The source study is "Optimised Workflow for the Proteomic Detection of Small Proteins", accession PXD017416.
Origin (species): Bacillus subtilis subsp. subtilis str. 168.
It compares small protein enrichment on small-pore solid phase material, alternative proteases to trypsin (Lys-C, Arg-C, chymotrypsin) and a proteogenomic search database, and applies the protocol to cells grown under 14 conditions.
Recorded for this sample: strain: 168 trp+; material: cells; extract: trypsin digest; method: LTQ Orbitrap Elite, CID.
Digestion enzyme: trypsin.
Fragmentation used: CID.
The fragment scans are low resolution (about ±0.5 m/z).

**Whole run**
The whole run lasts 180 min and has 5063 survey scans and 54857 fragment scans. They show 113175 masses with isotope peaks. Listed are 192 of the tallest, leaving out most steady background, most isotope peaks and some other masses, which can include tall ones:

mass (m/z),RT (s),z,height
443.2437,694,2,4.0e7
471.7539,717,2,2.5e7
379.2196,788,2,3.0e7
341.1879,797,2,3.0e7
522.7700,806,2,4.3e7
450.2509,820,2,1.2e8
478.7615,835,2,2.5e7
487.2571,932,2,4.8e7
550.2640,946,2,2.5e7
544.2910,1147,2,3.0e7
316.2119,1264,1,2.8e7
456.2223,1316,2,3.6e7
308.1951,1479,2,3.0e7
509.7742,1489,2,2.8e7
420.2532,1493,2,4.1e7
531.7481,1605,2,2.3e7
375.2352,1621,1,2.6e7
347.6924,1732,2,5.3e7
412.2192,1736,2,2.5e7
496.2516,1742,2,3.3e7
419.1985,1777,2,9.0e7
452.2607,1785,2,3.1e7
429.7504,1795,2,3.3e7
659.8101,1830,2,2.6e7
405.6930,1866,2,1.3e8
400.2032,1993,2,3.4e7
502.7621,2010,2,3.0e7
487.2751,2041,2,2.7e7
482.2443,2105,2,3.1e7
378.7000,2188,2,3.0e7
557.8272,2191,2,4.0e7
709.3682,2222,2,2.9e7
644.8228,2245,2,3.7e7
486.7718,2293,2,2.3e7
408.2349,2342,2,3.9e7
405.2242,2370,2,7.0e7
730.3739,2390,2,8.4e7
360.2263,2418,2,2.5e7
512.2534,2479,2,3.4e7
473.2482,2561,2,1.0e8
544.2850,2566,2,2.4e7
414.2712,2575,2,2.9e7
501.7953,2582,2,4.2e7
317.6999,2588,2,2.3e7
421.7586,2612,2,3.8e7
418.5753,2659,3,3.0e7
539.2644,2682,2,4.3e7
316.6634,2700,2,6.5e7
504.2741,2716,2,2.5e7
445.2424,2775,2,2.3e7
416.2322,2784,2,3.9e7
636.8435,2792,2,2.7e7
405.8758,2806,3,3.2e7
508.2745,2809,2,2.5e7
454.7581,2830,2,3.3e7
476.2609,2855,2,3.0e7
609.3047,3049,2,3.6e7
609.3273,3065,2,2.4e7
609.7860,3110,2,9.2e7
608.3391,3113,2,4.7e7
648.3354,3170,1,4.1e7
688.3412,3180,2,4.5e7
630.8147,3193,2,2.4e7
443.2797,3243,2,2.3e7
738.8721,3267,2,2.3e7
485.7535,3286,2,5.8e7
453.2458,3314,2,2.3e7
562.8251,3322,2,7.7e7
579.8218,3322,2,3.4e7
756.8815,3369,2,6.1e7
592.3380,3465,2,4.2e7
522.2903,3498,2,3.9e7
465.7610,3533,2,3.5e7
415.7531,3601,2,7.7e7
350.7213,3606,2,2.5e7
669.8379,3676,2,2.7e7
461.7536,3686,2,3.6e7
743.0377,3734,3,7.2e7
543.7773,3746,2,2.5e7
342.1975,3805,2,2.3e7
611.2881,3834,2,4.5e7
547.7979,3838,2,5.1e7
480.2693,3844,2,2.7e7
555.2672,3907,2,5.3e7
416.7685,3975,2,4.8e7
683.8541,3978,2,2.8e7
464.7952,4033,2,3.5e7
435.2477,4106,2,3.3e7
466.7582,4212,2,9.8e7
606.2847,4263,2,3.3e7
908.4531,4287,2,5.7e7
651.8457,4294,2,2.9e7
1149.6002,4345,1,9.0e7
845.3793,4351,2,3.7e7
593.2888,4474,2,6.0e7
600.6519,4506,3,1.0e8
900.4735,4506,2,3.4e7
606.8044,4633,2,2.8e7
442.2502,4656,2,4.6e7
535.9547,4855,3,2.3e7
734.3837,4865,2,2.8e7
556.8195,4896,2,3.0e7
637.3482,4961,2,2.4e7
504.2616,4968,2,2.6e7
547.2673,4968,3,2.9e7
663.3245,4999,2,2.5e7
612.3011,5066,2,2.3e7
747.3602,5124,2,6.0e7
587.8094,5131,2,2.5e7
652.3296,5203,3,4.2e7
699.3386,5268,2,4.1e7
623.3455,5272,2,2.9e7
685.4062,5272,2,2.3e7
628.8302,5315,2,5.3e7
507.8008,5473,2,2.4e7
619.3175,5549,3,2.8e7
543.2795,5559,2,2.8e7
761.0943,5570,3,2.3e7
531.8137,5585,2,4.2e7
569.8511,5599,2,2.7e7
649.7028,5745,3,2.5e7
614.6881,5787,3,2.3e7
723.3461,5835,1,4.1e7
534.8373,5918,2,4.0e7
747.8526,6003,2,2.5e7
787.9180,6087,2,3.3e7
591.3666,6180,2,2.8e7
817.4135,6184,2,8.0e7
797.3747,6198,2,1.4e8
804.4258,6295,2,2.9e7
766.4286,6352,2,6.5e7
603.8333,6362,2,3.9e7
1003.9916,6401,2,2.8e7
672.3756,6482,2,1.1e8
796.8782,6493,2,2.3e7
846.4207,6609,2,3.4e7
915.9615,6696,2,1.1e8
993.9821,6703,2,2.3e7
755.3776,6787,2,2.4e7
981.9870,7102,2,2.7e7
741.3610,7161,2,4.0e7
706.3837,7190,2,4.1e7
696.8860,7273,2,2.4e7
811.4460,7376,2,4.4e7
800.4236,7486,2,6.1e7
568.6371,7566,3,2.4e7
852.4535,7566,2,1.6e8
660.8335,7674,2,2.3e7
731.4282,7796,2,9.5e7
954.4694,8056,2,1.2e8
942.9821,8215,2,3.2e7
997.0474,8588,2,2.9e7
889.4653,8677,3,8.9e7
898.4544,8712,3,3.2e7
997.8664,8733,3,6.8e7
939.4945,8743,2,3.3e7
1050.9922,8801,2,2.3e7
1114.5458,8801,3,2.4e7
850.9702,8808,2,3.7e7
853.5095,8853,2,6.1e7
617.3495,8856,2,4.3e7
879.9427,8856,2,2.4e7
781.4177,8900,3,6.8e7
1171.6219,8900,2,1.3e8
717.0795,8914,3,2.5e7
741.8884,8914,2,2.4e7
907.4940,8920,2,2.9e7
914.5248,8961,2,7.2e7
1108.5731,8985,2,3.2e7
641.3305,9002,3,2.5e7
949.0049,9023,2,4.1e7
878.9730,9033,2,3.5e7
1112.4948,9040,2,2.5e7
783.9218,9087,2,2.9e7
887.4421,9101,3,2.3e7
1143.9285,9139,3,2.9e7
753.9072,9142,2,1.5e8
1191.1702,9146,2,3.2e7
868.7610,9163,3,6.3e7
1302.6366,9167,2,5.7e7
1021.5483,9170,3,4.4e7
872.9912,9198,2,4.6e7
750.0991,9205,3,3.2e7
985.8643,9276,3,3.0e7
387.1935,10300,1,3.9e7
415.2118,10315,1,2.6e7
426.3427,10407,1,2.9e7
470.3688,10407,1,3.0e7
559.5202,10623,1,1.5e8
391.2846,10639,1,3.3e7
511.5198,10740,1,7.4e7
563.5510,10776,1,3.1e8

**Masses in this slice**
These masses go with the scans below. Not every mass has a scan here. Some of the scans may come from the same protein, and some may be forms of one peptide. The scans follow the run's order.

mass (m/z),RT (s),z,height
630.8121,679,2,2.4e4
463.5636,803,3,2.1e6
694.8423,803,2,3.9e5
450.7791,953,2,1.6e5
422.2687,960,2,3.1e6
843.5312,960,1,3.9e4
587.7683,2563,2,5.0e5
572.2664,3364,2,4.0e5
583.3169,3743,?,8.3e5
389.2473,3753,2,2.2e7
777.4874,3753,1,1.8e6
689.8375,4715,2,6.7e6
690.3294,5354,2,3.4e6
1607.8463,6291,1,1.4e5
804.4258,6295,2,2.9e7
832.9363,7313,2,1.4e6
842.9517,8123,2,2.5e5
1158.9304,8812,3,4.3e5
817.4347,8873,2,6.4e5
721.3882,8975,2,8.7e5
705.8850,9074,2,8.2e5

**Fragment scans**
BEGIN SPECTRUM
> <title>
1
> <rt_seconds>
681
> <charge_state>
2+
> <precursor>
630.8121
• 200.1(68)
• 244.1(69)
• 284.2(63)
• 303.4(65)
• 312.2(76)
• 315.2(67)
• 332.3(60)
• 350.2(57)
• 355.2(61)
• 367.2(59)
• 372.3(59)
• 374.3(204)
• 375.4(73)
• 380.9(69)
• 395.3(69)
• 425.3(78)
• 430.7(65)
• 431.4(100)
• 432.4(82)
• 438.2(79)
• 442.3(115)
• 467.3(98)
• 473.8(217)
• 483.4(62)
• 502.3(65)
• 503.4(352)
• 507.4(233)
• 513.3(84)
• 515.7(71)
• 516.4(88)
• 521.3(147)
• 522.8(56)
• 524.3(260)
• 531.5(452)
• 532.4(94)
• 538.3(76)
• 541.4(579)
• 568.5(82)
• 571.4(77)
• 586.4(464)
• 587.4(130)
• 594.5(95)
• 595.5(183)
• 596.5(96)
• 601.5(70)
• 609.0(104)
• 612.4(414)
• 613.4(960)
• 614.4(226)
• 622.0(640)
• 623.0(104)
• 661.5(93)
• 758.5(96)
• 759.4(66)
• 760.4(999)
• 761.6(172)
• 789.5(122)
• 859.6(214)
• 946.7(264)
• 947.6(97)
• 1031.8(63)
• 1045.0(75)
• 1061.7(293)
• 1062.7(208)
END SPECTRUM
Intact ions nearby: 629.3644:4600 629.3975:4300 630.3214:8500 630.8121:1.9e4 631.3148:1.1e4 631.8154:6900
Assignments:
| m/z | ion |
|---|---|
| 303.4 | y2+ |
| 374.3 | y3+ |
| 503.4 | y4+ |
| 760.4 | y6+ |
| 380.9 | y6++ |
| 859.6 | y7+ |
| 946.7 | y8+ |
| 1061.7 | y9+ |
| 531.5 | y9++ |
| 595.5 | y10++ |
| 200.1 | b2+ |
| 315.2 | b3+ |
| 758.5 | b7+ |
| 586.4 | y10-H2O++ |
| 483.4 | b5-H2O+ |
| 601.5 | a6+ |
| 622.0 | p-H2O++ |
| 375.4 | y3+ isotope |
| 761.6 | y6+ isotope |
| 947.6 | y8+ isotope |
| 1062.7 | y9+ isotope |
Assignment: AQDSVKEEAQR
How sure: confident
Next best: -

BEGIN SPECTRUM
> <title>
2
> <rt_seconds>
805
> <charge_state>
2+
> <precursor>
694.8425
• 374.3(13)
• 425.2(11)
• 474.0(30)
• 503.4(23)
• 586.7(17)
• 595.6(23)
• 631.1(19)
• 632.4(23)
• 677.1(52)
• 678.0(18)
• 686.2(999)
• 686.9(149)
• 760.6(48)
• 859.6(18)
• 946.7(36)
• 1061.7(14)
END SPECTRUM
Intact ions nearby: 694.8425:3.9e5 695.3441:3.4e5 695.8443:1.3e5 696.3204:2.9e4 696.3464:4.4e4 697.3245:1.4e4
Against scan 1, the neutral mass is about 128.06 Da heavier. Recurring here: scan 1's y3+, y4+, y6+, y7+, y8+, y9+ and y10++.
Assignments:
| m/z | ion |
|---|---|
| 374.3 | y3+ |
| 503.4 | y4+ |
| 632.4 | y5+ |
| 760.6 | y6+ |
| 859.6 | y7+ |
| 946.7 | y8+ |
| 474.0 | y8++ |
| 1061.7 | y9+ |
| 595.6 | y10++ |
| 686.2 | p-H2O++ |
Assignment: QAQDSVKEEAQR
How sure: confident
Next best: -

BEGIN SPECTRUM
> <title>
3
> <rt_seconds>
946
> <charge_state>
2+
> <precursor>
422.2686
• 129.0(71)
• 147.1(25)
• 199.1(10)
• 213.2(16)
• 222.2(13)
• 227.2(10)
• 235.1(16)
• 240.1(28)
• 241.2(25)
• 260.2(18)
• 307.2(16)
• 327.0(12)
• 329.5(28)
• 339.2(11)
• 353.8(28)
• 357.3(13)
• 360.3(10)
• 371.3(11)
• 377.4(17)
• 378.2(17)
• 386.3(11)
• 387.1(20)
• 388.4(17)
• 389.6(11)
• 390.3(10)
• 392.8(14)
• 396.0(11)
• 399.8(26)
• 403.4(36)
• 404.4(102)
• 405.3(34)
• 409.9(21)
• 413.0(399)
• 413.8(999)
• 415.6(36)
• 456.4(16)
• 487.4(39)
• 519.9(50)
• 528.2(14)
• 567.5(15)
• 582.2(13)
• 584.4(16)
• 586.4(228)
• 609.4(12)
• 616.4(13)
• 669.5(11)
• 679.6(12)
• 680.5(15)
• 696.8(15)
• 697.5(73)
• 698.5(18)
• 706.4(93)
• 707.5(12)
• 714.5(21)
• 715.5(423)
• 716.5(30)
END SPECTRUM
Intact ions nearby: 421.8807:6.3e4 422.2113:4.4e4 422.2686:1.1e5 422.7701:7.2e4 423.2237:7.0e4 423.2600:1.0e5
Assignments:
| m/z | ion |
|---|---|
| 147.1 | y1+ |
| 487.4 | y4+ |
| 586.4 | y5+ |
| 715.5 | y6+ |
| 129.0 | y1-H2O+ |
| 240.1 | b2-H2O+ |
| 413.0 | p-H2O++ |
| 716.5 | y6+ isotope |
Assignment: KEVVQLK
How sure: confident
Next best: -

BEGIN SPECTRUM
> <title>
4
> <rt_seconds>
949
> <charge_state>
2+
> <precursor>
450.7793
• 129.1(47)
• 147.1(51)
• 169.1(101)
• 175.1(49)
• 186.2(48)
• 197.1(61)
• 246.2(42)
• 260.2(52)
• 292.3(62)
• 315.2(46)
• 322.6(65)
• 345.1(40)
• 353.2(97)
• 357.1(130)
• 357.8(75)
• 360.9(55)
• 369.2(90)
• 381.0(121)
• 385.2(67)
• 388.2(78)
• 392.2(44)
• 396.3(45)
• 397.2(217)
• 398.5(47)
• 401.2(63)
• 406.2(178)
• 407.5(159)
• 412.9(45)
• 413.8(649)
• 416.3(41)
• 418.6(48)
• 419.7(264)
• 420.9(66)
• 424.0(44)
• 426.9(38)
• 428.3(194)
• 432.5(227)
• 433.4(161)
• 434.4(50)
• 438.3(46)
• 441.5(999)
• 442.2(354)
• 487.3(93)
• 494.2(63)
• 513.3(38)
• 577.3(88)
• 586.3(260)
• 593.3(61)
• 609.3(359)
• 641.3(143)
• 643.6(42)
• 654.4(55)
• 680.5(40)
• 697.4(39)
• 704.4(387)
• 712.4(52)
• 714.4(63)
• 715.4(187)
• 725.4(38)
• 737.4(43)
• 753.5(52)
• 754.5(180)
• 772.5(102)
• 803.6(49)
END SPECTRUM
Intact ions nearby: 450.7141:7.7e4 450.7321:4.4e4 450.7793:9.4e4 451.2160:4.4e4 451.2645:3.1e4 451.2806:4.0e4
Relative to scan 3, the neutral mass is about 57.02 Da heavier. The peaks in common include that scan's y1+, y4+, y5+ and y6+.
Assignments:
| m/z | ion |
|---|---|
| 147.1 | y1+ |
| 260.2 | y2+ |
| 388.2 | y3+ |
| 487.3 | y4+ |
| 586.3 | y5+ |
| 715.4 | y6+ |
| 186.2 | b1+ |
| 315.2 | b2+ |
| 513.3 | b4+ |
| 641.3 | b5+ |
| 754.5 | b6+ |
| 129.1 | y1-H2O+ |
| 697.4 | y6-H2O+ |
| 396.3 | b3-H2O+ |
| 397.2 | b3-NH3+ |
| 737.4 | b6-NH3+ |
| 441.5 | p-H2O++ |
Assignment: [Carbamidomethyl]-KEVVQLK
How sure: likely
Next best: K[Carbamidomethyl]EVVQLK - unlikely
Localization is not certain.

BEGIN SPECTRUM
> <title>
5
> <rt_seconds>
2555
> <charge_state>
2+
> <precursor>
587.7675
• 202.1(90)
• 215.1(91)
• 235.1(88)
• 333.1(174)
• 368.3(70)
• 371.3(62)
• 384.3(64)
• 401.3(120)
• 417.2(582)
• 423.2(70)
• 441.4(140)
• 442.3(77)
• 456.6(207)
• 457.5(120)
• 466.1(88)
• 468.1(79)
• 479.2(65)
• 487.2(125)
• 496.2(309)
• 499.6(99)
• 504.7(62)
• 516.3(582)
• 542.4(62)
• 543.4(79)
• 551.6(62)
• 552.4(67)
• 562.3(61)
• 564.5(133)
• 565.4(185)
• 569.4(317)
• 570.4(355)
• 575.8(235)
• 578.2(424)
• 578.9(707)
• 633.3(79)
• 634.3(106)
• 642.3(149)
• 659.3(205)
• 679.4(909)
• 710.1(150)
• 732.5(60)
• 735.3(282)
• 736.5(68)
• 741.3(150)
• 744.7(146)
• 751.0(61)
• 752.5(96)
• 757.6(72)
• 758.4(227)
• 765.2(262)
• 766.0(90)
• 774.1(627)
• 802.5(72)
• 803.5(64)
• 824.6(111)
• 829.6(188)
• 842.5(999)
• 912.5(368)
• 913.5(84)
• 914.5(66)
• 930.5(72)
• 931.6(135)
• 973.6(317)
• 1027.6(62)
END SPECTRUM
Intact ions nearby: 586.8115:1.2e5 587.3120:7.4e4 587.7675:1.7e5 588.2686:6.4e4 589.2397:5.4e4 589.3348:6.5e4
Assignments:
| m/z | ion |
|---|---|
| 417.2 | y3+ |
| 516.3 | y4+ |
| 679.4 | y5+ |
| 842.5 | y6+ |
| 973.6 | y7+ |
| 487.2 | y7++ |
| 202.1 | b2+ |
| 333.1 | b3+ |
| 496.2 | b4+ |
| 659.3 | b5+ |
| 758.4 | b6+ |
| 468.1 | a4+ |
| 578.9 | p-H2O++ |
Assignment: [Carbamidomethyl]-SGMYYVNQR
How sure: likely
Next best: -

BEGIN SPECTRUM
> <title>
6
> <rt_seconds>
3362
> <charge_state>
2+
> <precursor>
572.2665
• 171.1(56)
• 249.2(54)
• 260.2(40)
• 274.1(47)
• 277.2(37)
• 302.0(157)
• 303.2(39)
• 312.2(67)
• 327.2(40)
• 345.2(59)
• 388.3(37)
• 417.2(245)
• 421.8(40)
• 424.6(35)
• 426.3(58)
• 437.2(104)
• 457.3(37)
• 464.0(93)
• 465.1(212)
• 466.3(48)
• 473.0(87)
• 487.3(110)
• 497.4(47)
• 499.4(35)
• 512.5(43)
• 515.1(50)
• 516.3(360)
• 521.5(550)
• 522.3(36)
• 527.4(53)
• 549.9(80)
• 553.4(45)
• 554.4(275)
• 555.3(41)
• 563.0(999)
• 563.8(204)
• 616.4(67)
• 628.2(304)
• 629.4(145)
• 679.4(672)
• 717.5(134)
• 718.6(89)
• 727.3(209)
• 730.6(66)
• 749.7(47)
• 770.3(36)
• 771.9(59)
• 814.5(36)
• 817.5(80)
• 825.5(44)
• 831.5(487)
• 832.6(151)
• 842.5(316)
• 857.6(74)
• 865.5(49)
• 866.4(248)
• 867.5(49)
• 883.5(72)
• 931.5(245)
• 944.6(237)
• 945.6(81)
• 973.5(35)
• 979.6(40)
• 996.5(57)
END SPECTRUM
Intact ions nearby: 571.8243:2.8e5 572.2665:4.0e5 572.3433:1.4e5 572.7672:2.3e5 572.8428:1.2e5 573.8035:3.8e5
Assignments:
| m/z | ion |
|---|---|
| 417.2 | y3+ |
| 516.3 | y4+ |
| 679.4 | y5+ |
| 842.5 | y6+ |
| 421.8 | y6++ |
| 973.5 | y7+ |
| 487.3 | y7++ |
| 171.1 | b2+ |
| 302.0 | b3+ |
| 465.1 | b4+ |
| 628.2 | b5+ |
| 727.3 | b6+ |
| 825.5 | y6-NH3+ |
| 274.1 | a3+ |
| 437.2 | a4+ |
| 563.0 | p-H2O++ |
| 466.3 | b4+ isotope |
| 629.4 | b5+ isotope |
Assignment: [Delta:H(2)C(2)]-SGMYYVNQR
How sure: probable
Next best: -

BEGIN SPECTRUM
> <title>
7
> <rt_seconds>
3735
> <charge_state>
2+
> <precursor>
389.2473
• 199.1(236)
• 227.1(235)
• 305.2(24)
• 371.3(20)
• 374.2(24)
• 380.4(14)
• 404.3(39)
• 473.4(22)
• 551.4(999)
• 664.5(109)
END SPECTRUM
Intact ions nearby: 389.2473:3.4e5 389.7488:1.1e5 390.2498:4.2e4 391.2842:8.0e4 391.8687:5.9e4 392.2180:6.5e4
Assignments:
| m/z | ion |
|---|---|
| 305.2 | y3+ |
| 404.3 | y4+ |
| 551.4 | y5+ |
| 664.5 | y6+ |
| 227.1 | b2+ |
| 374.2 | b3+ |
| 473.4 | b4+ |
| 199.1 | a2+ |
Assignment: ILFVGTK
How sure: confident
Next best: -

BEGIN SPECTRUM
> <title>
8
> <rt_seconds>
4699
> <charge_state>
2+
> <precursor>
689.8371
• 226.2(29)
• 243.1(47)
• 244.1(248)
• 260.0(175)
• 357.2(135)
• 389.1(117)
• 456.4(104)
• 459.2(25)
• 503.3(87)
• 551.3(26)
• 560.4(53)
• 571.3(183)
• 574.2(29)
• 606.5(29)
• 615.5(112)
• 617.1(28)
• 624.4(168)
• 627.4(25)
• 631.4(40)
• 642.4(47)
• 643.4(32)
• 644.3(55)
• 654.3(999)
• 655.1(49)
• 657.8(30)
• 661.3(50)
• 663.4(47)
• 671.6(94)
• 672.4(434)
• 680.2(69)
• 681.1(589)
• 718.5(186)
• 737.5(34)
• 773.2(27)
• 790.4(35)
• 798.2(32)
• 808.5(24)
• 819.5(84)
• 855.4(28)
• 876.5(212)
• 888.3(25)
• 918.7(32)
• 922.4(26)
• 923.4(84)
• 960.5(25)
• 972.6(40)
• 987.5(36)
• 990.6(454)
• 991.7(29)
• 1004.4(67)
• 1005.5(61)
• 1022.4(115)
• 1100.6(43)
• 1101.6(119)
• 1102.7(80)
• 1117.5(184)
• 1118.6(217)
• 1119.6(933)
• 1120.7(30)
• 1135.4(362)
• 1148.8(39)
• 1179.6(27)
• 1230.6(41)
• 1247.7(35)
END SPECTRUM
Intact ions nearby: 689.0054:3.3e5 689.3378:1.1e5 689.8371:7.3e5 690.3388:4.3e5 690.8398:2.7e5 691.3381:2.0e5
Assignments:
| m/z | ion |
|---|---|
| 244.1 | y2+ |
| 357.2 | y3+ |
| 456.4 | y4+ |
| 571.3 | y5+ |
| 718.5 | y6+ |
| 819.5 | y7+ |
| 876.5 | y8+ |
| 990.6 | y9+ |
| 1119.6 | y10+ |
| 1247.7 | y11+ |
| 624.4 | y11++ |
| 260.0 | b2+ |
| 389.1 | b3+ |
| 503.3 | b4+ |
| 661.3 | b6+ |
| 808.5 | b7+ |
| 923.4 | b8+ |
| 1022.4 | b9+ |
| 1135.4 | b10+ |
| 226.2 | y2-H2O+ |
| 972.6 | y9-H2O+ |
| 1101.6 | y10-H2O+ |
| 1230.6 | y11-NH3+ |
| 615.5 | y11-H2O++ |
| 243.1 | b2-NH3+ |
| 644.3 | b6-NH3+ |
| 790.4 | b7-H2O+ |
| 1004.4 | b9-H2O+ |
| 1117.5 | b10-H2O+ |
| 1118.6 | b10-NH3+ |
| 681.1 | p-H2O++ |
| 991.7 | y9+ isotope |
| 1120.7 | y10+ isotope |
Assignment: MQENGTFDVLPK
How sure: confident
Next best: -

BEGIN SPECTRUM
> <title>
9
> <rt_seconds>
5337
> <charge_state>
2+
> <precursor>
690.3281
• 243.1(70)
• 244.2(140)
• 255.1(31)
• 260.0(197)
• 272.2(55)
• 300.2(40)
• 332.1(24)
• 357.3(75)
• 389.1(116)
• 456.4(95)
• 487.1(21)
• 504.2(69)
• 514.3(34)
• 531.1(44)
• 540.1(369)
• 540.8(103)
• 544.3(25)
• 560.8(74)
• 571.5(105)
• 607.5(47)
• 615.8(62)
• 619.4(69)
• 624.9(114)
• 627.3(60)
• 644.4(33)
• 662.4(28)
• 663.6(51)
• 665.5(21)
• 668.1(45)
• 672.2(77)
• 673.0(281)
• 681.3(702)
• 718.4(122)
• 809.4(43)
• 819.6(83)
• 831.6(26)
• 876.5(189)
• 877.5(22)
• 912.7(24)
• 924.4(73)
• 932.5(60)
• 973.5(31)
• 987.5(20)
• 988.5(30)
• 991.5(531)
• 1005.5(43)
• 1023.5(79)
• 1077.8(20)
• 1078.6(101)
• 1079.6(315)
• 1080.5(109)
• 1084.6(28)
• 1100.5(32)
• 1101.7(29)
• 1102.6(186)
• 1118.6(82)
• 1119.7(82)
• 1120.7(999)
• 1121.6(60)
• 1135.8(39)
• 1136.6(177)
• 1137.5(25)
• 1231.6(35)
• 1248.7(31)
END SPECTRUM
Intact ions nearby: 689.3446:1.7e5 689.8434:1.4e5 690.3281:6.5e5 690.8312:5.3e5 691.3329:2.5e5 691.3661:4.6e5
Compared with scan 8, the neutral mass is about 0.98 Da heavier. The peaks in common include scan 8's y2+, y3+, y4+, y5+, y6+, y7+, y8+ and y11++.
Assignments:
| m/z | ion |
|---|---|
| 244.2 | y2+ |
| 357.3 | y3+ |
| 456.4 | y4+ |
| 571.5 | y5+ |
| 718.4 | y6+ |
| 819.6 | y7+ |
| 876.5 | y8+ |
| 991.5 | y9+ |
| 1120.7 | y10+ |
| 560.8 | y10++ |
| 1248.7 | y11+ |
| 624.9 | y11++ |
| 260.0 | b2+ |
| 389.1 | b3+ |
| 504.2 | b4+ |
| 662.4 | b6+ |
| 809.4 | b7+ |
| 924.4 | b8+ |
| 1023.5 | b9+ |
| 1136.6 | b10+ |
| 973.5 | y9-H2O+ |
| 1102.6 | y10-H2O+ |
| 1231.6 | y11-NH3+ |
| 243.1 | b2-NH3+ |
| 487.1 | b4-NH3+ |
| 544.3 | b5-NH3+ |
| 1005.5 | b9-H2O+ |
| 1118.6 | b10-H2O+ |
| 681.3 | p-H2O++ |
| 877.5 | y8+ isotope |
| 1121.6 | y10+ isotope |
| 1137.5 | b10+ isotope |
Assignment: MQEN[Deamidated]GTFDVLPK
How sure: confident
Next best: -

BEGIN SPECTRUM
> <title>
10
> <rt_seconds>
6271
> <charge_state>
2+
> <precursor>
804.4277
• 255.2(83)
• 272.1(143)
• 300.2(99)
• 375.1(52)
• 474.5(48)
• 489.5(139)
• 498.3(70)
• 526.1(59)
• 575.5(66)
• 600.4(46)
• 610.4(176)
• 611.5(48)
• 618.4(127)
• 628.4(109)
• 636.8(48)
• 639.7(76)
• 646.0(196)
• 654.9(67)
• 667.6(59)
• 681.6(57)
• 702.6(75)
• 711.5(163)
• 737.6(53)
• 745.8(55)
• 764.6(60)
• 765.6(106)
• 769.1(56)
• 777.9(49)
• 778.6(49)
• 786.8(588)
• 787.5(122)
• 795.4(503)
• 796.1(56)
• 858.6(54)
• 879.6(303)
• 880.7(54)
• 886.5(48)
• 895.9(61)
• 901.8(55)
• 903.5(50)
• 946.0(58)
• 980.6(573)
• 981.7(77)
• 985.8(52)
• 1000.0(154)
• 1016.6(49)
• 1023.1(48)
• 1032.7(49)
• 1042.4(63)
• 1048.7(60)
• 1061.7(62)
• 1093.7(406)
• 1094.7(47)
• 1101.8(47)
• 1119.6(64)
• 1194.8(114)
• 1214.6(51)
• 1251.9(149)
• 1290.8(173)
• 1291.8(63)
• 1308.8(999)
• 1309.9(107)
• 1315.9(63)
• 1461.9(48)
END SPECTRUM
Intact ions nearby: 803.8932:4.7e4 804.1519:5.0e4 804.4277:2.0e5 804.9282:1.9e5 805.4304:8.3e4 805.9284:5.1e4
Assignments:
| m/z | ion |
|---|---|
| 489.5 | y4+ |
| 618.4 | y5+ |
| 765.6 | y6+ |
| 879.6 | y7+ |
| 980.6 | y8+ |
| 1093.7 | y9+ |
| 1194.8 | y10+ |
| 1251.9 | y11+ |
| 1308.8 | y12+ |
| 654.9 | y12++ |
| 300.2 | b2+ |
| 628.4 | b6+ |
| 1119.6 | b10+ |
| 1461.9 | b13+ |
| 1290.8 | y12-H2O+ |
| 646.0 | y12-H2O++ |
| 498.3 | b5-NH3+ |
| 610.4 | b6-H2O+ |
| 1101.8 | b10-H2O+ |
| 1315.9 | b12-H2O+ |
| 272.1 | a2+ |
| 711.5 | b7-H2O+ or y13++ |
| 795.4 | p-H2O++ |
| 611.5 | b6-H2O+ isotope |
| 880.7 | y7+ isotope |
| 981.7 | y8+ isotope |
| 1094.7 | y9+ isotope |
| 1309.9 | y12+ isotope |
Assignment: WLGGTLTNFETIQK
How sure: confident
Next best: -

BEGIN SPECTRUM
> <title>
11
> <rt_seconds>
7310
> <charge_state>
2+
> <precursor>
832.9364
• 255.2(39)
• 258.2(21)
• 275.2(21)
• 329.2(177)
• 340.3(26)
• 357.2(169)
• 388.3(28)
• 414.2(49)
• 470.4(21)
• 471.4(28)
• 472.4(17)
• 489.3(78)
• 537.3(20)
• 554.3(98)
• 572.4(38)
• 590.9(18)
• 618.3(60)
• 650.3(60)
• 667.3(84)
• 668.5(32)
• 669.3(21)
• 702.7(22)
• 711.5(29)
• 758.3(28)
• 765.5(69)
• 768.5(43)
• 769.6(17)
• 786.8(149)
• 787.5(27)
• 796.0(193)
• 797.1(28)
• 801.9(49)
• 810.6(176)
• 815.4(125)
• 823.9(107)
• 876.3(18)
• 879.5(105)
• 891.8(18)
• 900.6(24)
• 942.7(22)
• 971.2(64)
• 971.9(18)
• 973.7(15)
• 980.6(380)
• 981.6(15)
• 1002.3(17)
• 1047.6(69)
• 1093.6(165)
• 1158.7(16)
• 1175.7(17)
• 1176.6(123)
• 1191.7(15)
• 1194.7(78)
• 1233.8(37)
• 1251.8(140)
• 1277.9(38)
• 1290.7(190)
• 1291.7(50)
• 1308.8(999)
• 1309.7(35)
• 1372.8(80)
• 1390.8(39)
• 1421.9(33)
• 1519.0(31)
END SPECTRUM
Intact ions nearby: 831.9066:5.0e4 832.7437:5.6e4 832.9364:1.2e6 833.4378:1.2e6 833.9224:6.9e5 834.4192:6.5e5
Compared with scan 10, this peptide measures about 57.02 Da heavier. Shared peaks include scan 10's y5+, y6+, y7+, y8+, y9+, y10+, y11+ and y12+. Shifted by that mass: scan 10's b2+ to 357.2, b10+ to 1176.6.
Assignments:
| m/z | ion |
|---|---|
| 275.2 | y2+ |
| 388.3 | y3+ |
| 489.3 | y4+ |
| 618.3 | y5+ |
| 765.5 | y6+ |
| 879.5 | y7+ |
| 980.6 | y8+ |
| 1093.6 | y9+ |
| 1194.7 | y10+ |
| 1251.8 | y11+ |
| 1308.8 | y12+ |
| 1421.9 | y13+ |
| 711.5 | y13++ |
| 357.2 | b2+ |
| 414.2 | b3+ |
| 572.4 | b5+ |
| 900.6 | b8+ |
| 1047.6 | b9+ |
| 1176.6 | b10+ |
| 1390.8 | b12+ |
| 258.2 | y2-NH3+ |
| 1233.8 | y11-H2O+ |
| 1290.7 | y12-H2O+ |
| 554.3 | b5-H2O+ |
| 667.3 | b6-H2O+ |
| 768.5 | b7-H2O+ |
| 1158.7 | b10-H2O+ |
| 1372.8 | b12-H2O+ |
| 329.2 | a2+ |
| 823.9 | p-H2O++ |
| 769.6 | b7-H2O+ isotope |
| 981.6 | y8+ isotope |
| 1309.7 | y12+ isotope |
Assignment: [Carbamidomethyl]-WLGGTLTNFETIQK
How sure: likely
Next best: -

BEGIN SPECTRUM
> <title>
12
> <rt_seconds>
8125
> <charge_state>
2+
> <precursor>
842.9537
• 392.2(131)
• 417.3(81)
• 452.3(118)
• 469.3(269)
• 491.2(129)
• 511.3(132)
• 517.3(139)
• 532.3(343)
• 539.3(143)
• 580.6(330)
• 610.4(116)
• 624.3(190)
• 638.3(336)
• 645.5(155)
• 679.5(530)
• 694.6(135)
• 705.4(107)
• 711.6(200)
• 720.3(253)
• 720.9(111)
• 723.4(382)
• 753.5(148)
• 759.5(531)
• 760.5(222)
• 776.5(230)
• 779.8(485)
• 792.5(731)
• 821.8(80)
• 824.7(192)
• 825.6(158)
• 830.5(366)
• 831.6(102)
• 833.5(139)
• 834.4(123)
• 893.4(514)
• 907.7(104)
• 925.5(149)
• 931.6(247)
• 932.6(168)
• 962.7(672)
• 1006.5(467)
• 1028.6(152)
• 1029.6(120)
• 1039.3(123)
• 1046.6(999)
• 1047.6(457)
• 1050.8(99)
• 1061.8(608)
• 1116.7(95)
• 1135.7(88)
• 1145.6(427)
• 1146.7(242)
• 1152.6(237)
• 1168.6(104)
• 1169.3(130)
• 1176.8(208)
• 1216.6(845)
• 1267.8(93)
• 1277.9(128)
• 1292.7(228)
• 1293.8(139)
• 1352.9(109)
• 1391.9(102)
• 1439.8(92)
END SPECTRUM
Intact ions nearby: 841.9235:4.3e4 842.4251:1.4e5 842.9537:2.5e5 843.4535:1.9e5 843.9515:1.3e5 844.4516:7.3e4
Assignments:
| m/z | ion |
|---|---|
| 624.3 | y5+ |
| 723.4 | y6+ |
| 893.4 | y8+ |
| 1006.5 | y9+ |
| 1216.6 | y11+ |
| 469.3 | b4+ |
| 679.5 | b6+ |
| 792.5 | b7+ |
| 962.7 | b9+ |
| 1061.8 | b10+ |
| 1176.8 | b11+ |
| 1277.9 | b12+ |
| 1391.9 | b13+ |
| 491.2 | y4-H2O+ |
| 452.3 | b4-NH3+ |
| 821.8 | a8+ |
Assignment: KLNIPIIGIVDTNC[Carbamidomethyl]D
How sure: confident
Next best: -

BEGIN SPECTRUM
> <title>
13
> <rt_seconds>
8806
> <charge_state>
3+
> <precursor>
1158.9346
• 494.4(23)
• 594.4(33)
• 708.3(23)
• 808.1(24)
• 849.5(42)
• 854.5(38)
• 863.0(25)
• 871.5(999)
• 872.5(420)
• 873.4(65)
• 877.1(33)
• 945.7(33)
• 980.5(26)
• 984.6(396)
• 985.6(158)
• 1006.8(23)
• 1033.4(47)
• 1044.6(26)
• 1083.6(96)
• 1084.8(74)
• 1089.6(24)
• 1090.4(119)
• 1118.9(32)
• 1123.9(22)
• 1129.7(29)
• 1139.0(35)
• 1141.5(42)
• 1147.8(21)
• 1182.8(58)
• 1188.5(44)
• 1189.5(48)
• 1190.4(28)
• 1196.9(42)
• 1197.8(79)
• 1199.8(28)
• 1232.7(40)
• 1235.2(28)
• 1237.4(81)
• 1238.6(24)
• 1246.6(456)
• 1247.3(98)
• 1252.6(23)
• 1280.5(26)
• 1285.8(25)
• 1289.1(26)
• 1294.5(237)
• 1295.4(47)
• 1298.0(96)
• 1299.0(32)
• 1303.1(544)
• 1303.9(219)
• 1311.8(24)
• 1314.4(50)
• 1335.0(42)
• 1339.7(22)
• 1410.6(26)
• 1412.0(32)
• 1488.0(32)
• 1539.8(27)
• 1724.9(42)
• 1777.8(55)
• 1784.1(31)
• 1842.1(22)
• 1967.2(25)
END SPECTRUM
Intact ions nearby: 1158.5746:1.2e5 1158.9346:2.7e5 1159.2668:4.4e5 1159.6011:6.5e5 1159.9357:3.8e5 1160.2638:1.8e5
Assignments:
| m/z | ion |
|---|---|
| 871.5 | y8+ |
| 984.6 | y9+ |
| 1083.6 | y10+ |
| 1182.8 | y11+ |
| 1298.0 | y12+ |
| 1539.8 | y14+ |
| 849.5 | b7+ |
| 1118.9 | b10+ |
| 1335.0 | b12+ |
| 1089.6 | b19++ |
| 1196.9 | b21++ |
| 1246.6 | b22++ |
| 1303.1 | b23++ |
| 854.5 | y8-NH3+ |
| 1237.4 | b22-H2O++ |
| 1294.5 | b23-NH3++ |
| 872.5 | y8+ isotope |
| 985.6 | y9+ isotope |
| 1299.0 | y12+ isotope |
Assignment: [Carbamidomethyl]-KLNIPIIGIVDTNC[Carbamidomethyl]DPDEIDVVIPANDDAIR
How sure: unlikely
Next best: -

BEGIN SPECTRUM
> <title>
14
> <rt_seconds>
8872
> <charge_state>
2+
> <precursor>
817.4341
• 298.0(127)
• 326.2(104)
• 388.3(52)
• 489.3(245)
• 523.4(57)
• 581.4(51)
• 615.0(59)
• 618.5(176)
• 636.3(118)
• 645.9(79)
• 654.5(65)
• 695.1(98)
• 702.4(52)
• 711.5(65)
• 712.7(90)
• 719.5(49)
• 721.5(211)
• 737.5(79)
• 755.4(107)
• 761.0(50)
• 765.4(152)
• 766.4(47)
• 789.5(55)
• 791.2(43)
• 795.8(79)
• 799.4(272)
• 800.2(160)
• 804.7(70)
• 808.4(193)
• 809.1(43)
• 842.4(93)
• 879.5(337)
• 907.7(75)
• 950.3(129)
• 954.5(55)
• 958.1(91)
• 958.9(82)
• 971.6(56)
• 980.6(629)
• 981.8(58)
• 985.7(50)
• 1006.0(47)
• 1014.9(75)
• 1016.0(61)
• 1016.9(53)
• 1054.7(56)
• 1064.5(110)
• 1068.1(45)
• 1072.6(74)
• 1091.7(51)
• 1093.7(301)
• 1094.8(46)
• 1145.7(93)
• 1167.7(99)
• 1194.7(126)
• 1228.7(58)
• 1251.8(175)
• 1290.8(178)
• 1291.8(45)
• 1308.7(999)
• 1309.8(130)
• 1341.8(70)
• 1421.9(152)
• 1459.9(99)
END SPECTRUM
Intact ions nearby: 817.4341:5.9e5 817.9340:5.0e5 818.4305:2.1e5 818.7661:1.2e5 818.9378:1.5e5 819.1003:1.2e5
Against scan 10, the neutral mass is about 26.01 Da heavier. Shared peaks include that scan's y5+, y6+, y7+, y8+, y9+, y10+, y11+ and y12+. Shifted by that mass: scan 10's b2+ to 326.2, b6+ to 654.5, b10+ to 1145.7.
Assignments:
| m/z | ion |
|---|---|
| 388.3 | y3+ |
| 489.3 | y4+ |
| 618.5 | y5+ |
| 765.4 | y6+ |
| 879.5 | y7+ |
| 980.6 | y8+ |
| 1093.7 | y9+ |
| 1194.7 | y10+ |
| 1251.8 | y11+ |
| 1308.7 | y12+ |
| 1421.9 | y13+ |
| 711.5 | y13++ |
| 326.2 | b2+ |
| 654.5 | b6+ |
| 755.4 | b7+ |
| 1145.7 | b10+ |
| 1290.8 | y12-H2O+ |
| 645.9 | y12-H2O++ |
| 702.4 | y13-H2O++ |
| 523.4 | b5-H2O+ |
| 636.3 | b6-H2O+ |
| 737.5 | b7-H2O+ |
| 1228.7 | b11-H2O+ |
| 1341.8 | b12-H2O+ |
| 808.4 | p-H2O++ |
| 766.4 | y6+ isotope |
| 1094.8 | y9+ isotope |
| 1309.8 | y12+ isotope |
Assignment: [Delta:H(2)C(2)]-WLGGTLTNFETIQK
How sure: likely
Next best: -

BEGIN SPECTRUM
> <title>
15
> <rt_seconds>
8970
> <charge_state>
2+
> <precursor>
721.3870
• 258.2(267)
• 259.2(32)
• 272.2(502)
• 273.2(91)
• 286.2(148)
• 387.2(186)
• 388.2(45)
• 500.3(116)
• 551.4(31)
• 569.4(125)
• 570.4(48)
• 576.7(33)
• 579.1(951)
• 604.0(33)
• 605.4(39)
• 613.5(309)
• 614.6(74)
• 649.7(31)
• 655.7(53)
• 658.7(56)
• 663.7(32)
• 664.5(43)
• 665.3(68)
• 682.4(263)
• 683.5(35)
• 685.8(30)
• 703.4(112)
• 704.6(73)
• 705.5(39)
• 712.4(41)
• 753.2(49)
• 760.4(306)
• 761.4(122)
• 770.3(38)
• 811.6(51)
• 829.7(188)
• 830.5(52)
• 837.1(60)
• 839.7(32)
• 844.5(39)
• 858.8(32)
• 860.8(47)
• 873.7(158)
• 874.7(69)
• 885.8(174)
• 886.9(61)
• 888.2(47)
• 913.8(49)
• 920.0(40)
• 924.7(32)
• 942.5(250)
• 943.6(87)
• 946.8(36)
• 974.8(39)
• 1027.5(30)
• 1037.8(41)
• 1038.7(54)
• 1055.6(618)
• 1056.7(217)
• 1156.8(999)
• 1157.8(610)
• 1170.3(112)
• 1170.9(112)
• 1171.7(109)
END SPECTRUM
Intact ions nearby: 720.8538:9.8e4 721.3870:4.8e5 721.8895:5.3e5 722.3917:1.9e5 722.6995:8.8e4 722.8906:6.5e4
Assignments:
| m/z | ion |
|---|---|
| 272.2 | y2+ |
| 387.2 | y3+ |
| 500.3 | y4+ |
| 613.5 | y5+ |
| 760.4 | y6+ |
| 873.7 | y7+ |
| 1156.8 | y10+ |
| 579.1 | y10++ |
| 286.2 | b2+ |
| 569.4 | b5+ |
| 682.4 | b6+ |
| 942.5 | b8+ |
| 1055.6 | b9+ |
| 551.4 | b5-H2O+ |
| 258.2 | a2+ |
| 712.4 | p-H2O++ |
| 388.2 | y3+ isotope |
| 570.4 | b5+ isotope |
| 614.6 | y5+ isotope |
| 683.5 | b6+ isotope |
| 761.4 | y6+ isotope |
| 874.7 | y7+ isotope |
| 943.6 | b8+ isotope |
| 1056.7 | b9+ isotope |
| 1157.8 | y10+ isotope |
Assignment: [Carbamidomethyl]-DLPDALFIIDPR
How sure: possible
Next best: D[Carbamidomethyl]LPDALFIIDPR - unlikely
Localization is not certain.

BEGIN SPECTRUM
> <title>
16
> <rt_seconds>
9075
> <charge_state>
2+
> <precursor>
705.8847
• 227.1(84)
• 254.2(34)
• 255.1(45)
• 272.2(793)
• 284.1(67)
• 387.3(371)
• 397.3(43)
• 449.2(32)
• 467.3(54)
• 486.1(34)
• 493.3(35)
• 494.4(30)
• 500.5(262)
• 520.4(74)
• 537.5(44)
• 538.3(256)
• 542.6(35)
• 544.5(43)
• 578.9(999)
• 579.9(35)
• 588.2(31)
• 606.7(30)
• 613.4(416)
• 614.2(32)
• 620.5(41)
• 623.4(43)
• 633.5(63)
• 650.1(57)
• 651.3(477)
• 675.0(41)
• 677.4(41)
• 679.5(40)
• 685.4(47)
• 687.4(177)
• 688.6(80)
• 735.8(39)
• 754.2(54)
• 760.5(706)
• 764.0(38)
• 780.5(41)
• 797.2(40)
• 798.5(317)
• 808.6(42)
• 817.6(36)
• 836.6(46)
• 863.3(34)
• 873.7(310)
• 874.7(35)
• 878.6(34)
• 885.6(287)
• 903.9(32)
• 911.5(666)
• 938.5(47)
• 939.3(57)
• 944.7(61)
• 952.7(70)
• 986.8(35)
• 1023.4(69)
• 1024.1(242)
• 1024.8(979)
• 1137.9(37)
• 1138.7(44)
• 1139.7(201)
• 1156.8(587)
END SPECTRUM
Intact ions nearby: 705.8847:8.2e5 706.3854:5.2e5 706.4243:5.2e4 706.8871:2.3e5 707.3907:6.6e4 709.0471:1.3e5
Assignments:
| m/z | ion |
|---|---|
| 272.2 | y2+ |
| 387.3 | y3+ |
| 500.5 | y4+ |
| 613.4 | y5+ |
| 760.5 | y6+ |
| 873.7 | y7+ |
| 944.7 | y8+ |
| 1156.8 | y10+ |
| 578.9 | y10++ |
| 467.3 | b4+ |
| 538.3 | b5+ |
| 651.3 | b6+ |
| 798.5 | b7+ |
| 911.5 | b8+ |
| 1024.8 | b9+ |
| 1139.7 | b10+ |
| 254.2 | y2-H2O+ |
| 1138.7 | y10-H2O+ |
| 449.2 | b4-H2O+ |
| 520.4 | b5-H2O+ |
| 633.5 | b6-H2O+ |
| 780.5 | b7-H2O+ |
| 227.1 | a2+ |
| 623.4 | a6+ |
| 874.7 | y7+ isotope |
Assignment: [Delta:H(2)C(2)]-DLPDALFIIDPR
How sure: probable
Next best: -

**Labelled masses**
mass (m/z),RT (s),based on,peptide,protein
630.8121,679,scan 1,AQDSVKEEAQR,rpsB
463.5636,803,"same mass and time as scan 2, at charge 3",QAQDSVKEEAQR,rpsB
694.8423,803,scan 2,QAQDSVKEEAQR,rpsB
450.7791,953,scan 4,[Carbamidomethyl]-KEVVQLK (site uncertain),rpsB
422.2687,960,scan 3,KEVVQLK,rpsB
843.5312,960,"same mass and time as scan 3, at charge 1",KEVVQLK,rpsB
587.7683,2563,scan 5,[Carbamidomethyl]-SGMYYVNQR (uncertain),"rpsB, if the peptide is right"
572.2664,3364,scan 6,[Delta:H(2)C(2)]-SGMYYVNQR,rpsB
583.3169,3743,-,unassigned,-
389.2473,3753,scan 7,ILFVGTK,rpsB
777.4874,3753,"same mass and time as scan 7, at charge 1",ILFVGTK,rpsB
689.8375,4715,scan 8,MQENGTFDVLPK,rpsB
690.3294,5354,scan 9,MQEN[Deamidated]GTFDVLPK,rpsB
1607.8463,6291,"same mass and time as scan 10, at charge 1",WLGGTLTNFETIQK,rpsB
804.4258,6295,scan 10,WLGGTLTNFETIQK,rpsB
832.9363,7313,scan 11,[Carbamidomethyl]-WLGGTLTNFETIQK (uncertain),"rpsB, if the peptide is right"
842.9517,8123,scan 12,KLNIPIIGIVDTNC[Carbamidomethyl]D,rpsB
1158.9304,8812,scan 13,[Carbamidomethyl]-KLNIPIIGIVDTNC[Carbamidomethyl]DPDEIDVVIPANDDAIR (only a guess),"rpsB, if the peptide is right"
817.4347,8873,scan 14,[Delta:H(2)C(2)]-WLGGTLTNFETIQK (uncertain),"rpsB, if the peptide is right"
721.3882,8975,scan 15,[Carbamidomethyl]-DLPDALFIIDPR (uncertain),"rpsB, if the peptide is right"
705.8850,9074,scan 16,[Delta:H(2)C(2)]-DLPDALFIIDPR,rpsB

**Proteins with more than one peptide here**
- Scans 1, 2, 3, 4, 6, 7, 8, 9, 10, 12 and 16: 9 peptides of Small ribosomal subunit protein uS2 (rpsB, P21464). These scans cover residues 67-73, 75-109, 120-138, 156-167 and 178-192 of its 246 residues. Scans 5, 11, 13, 14 and 15 may belong here too.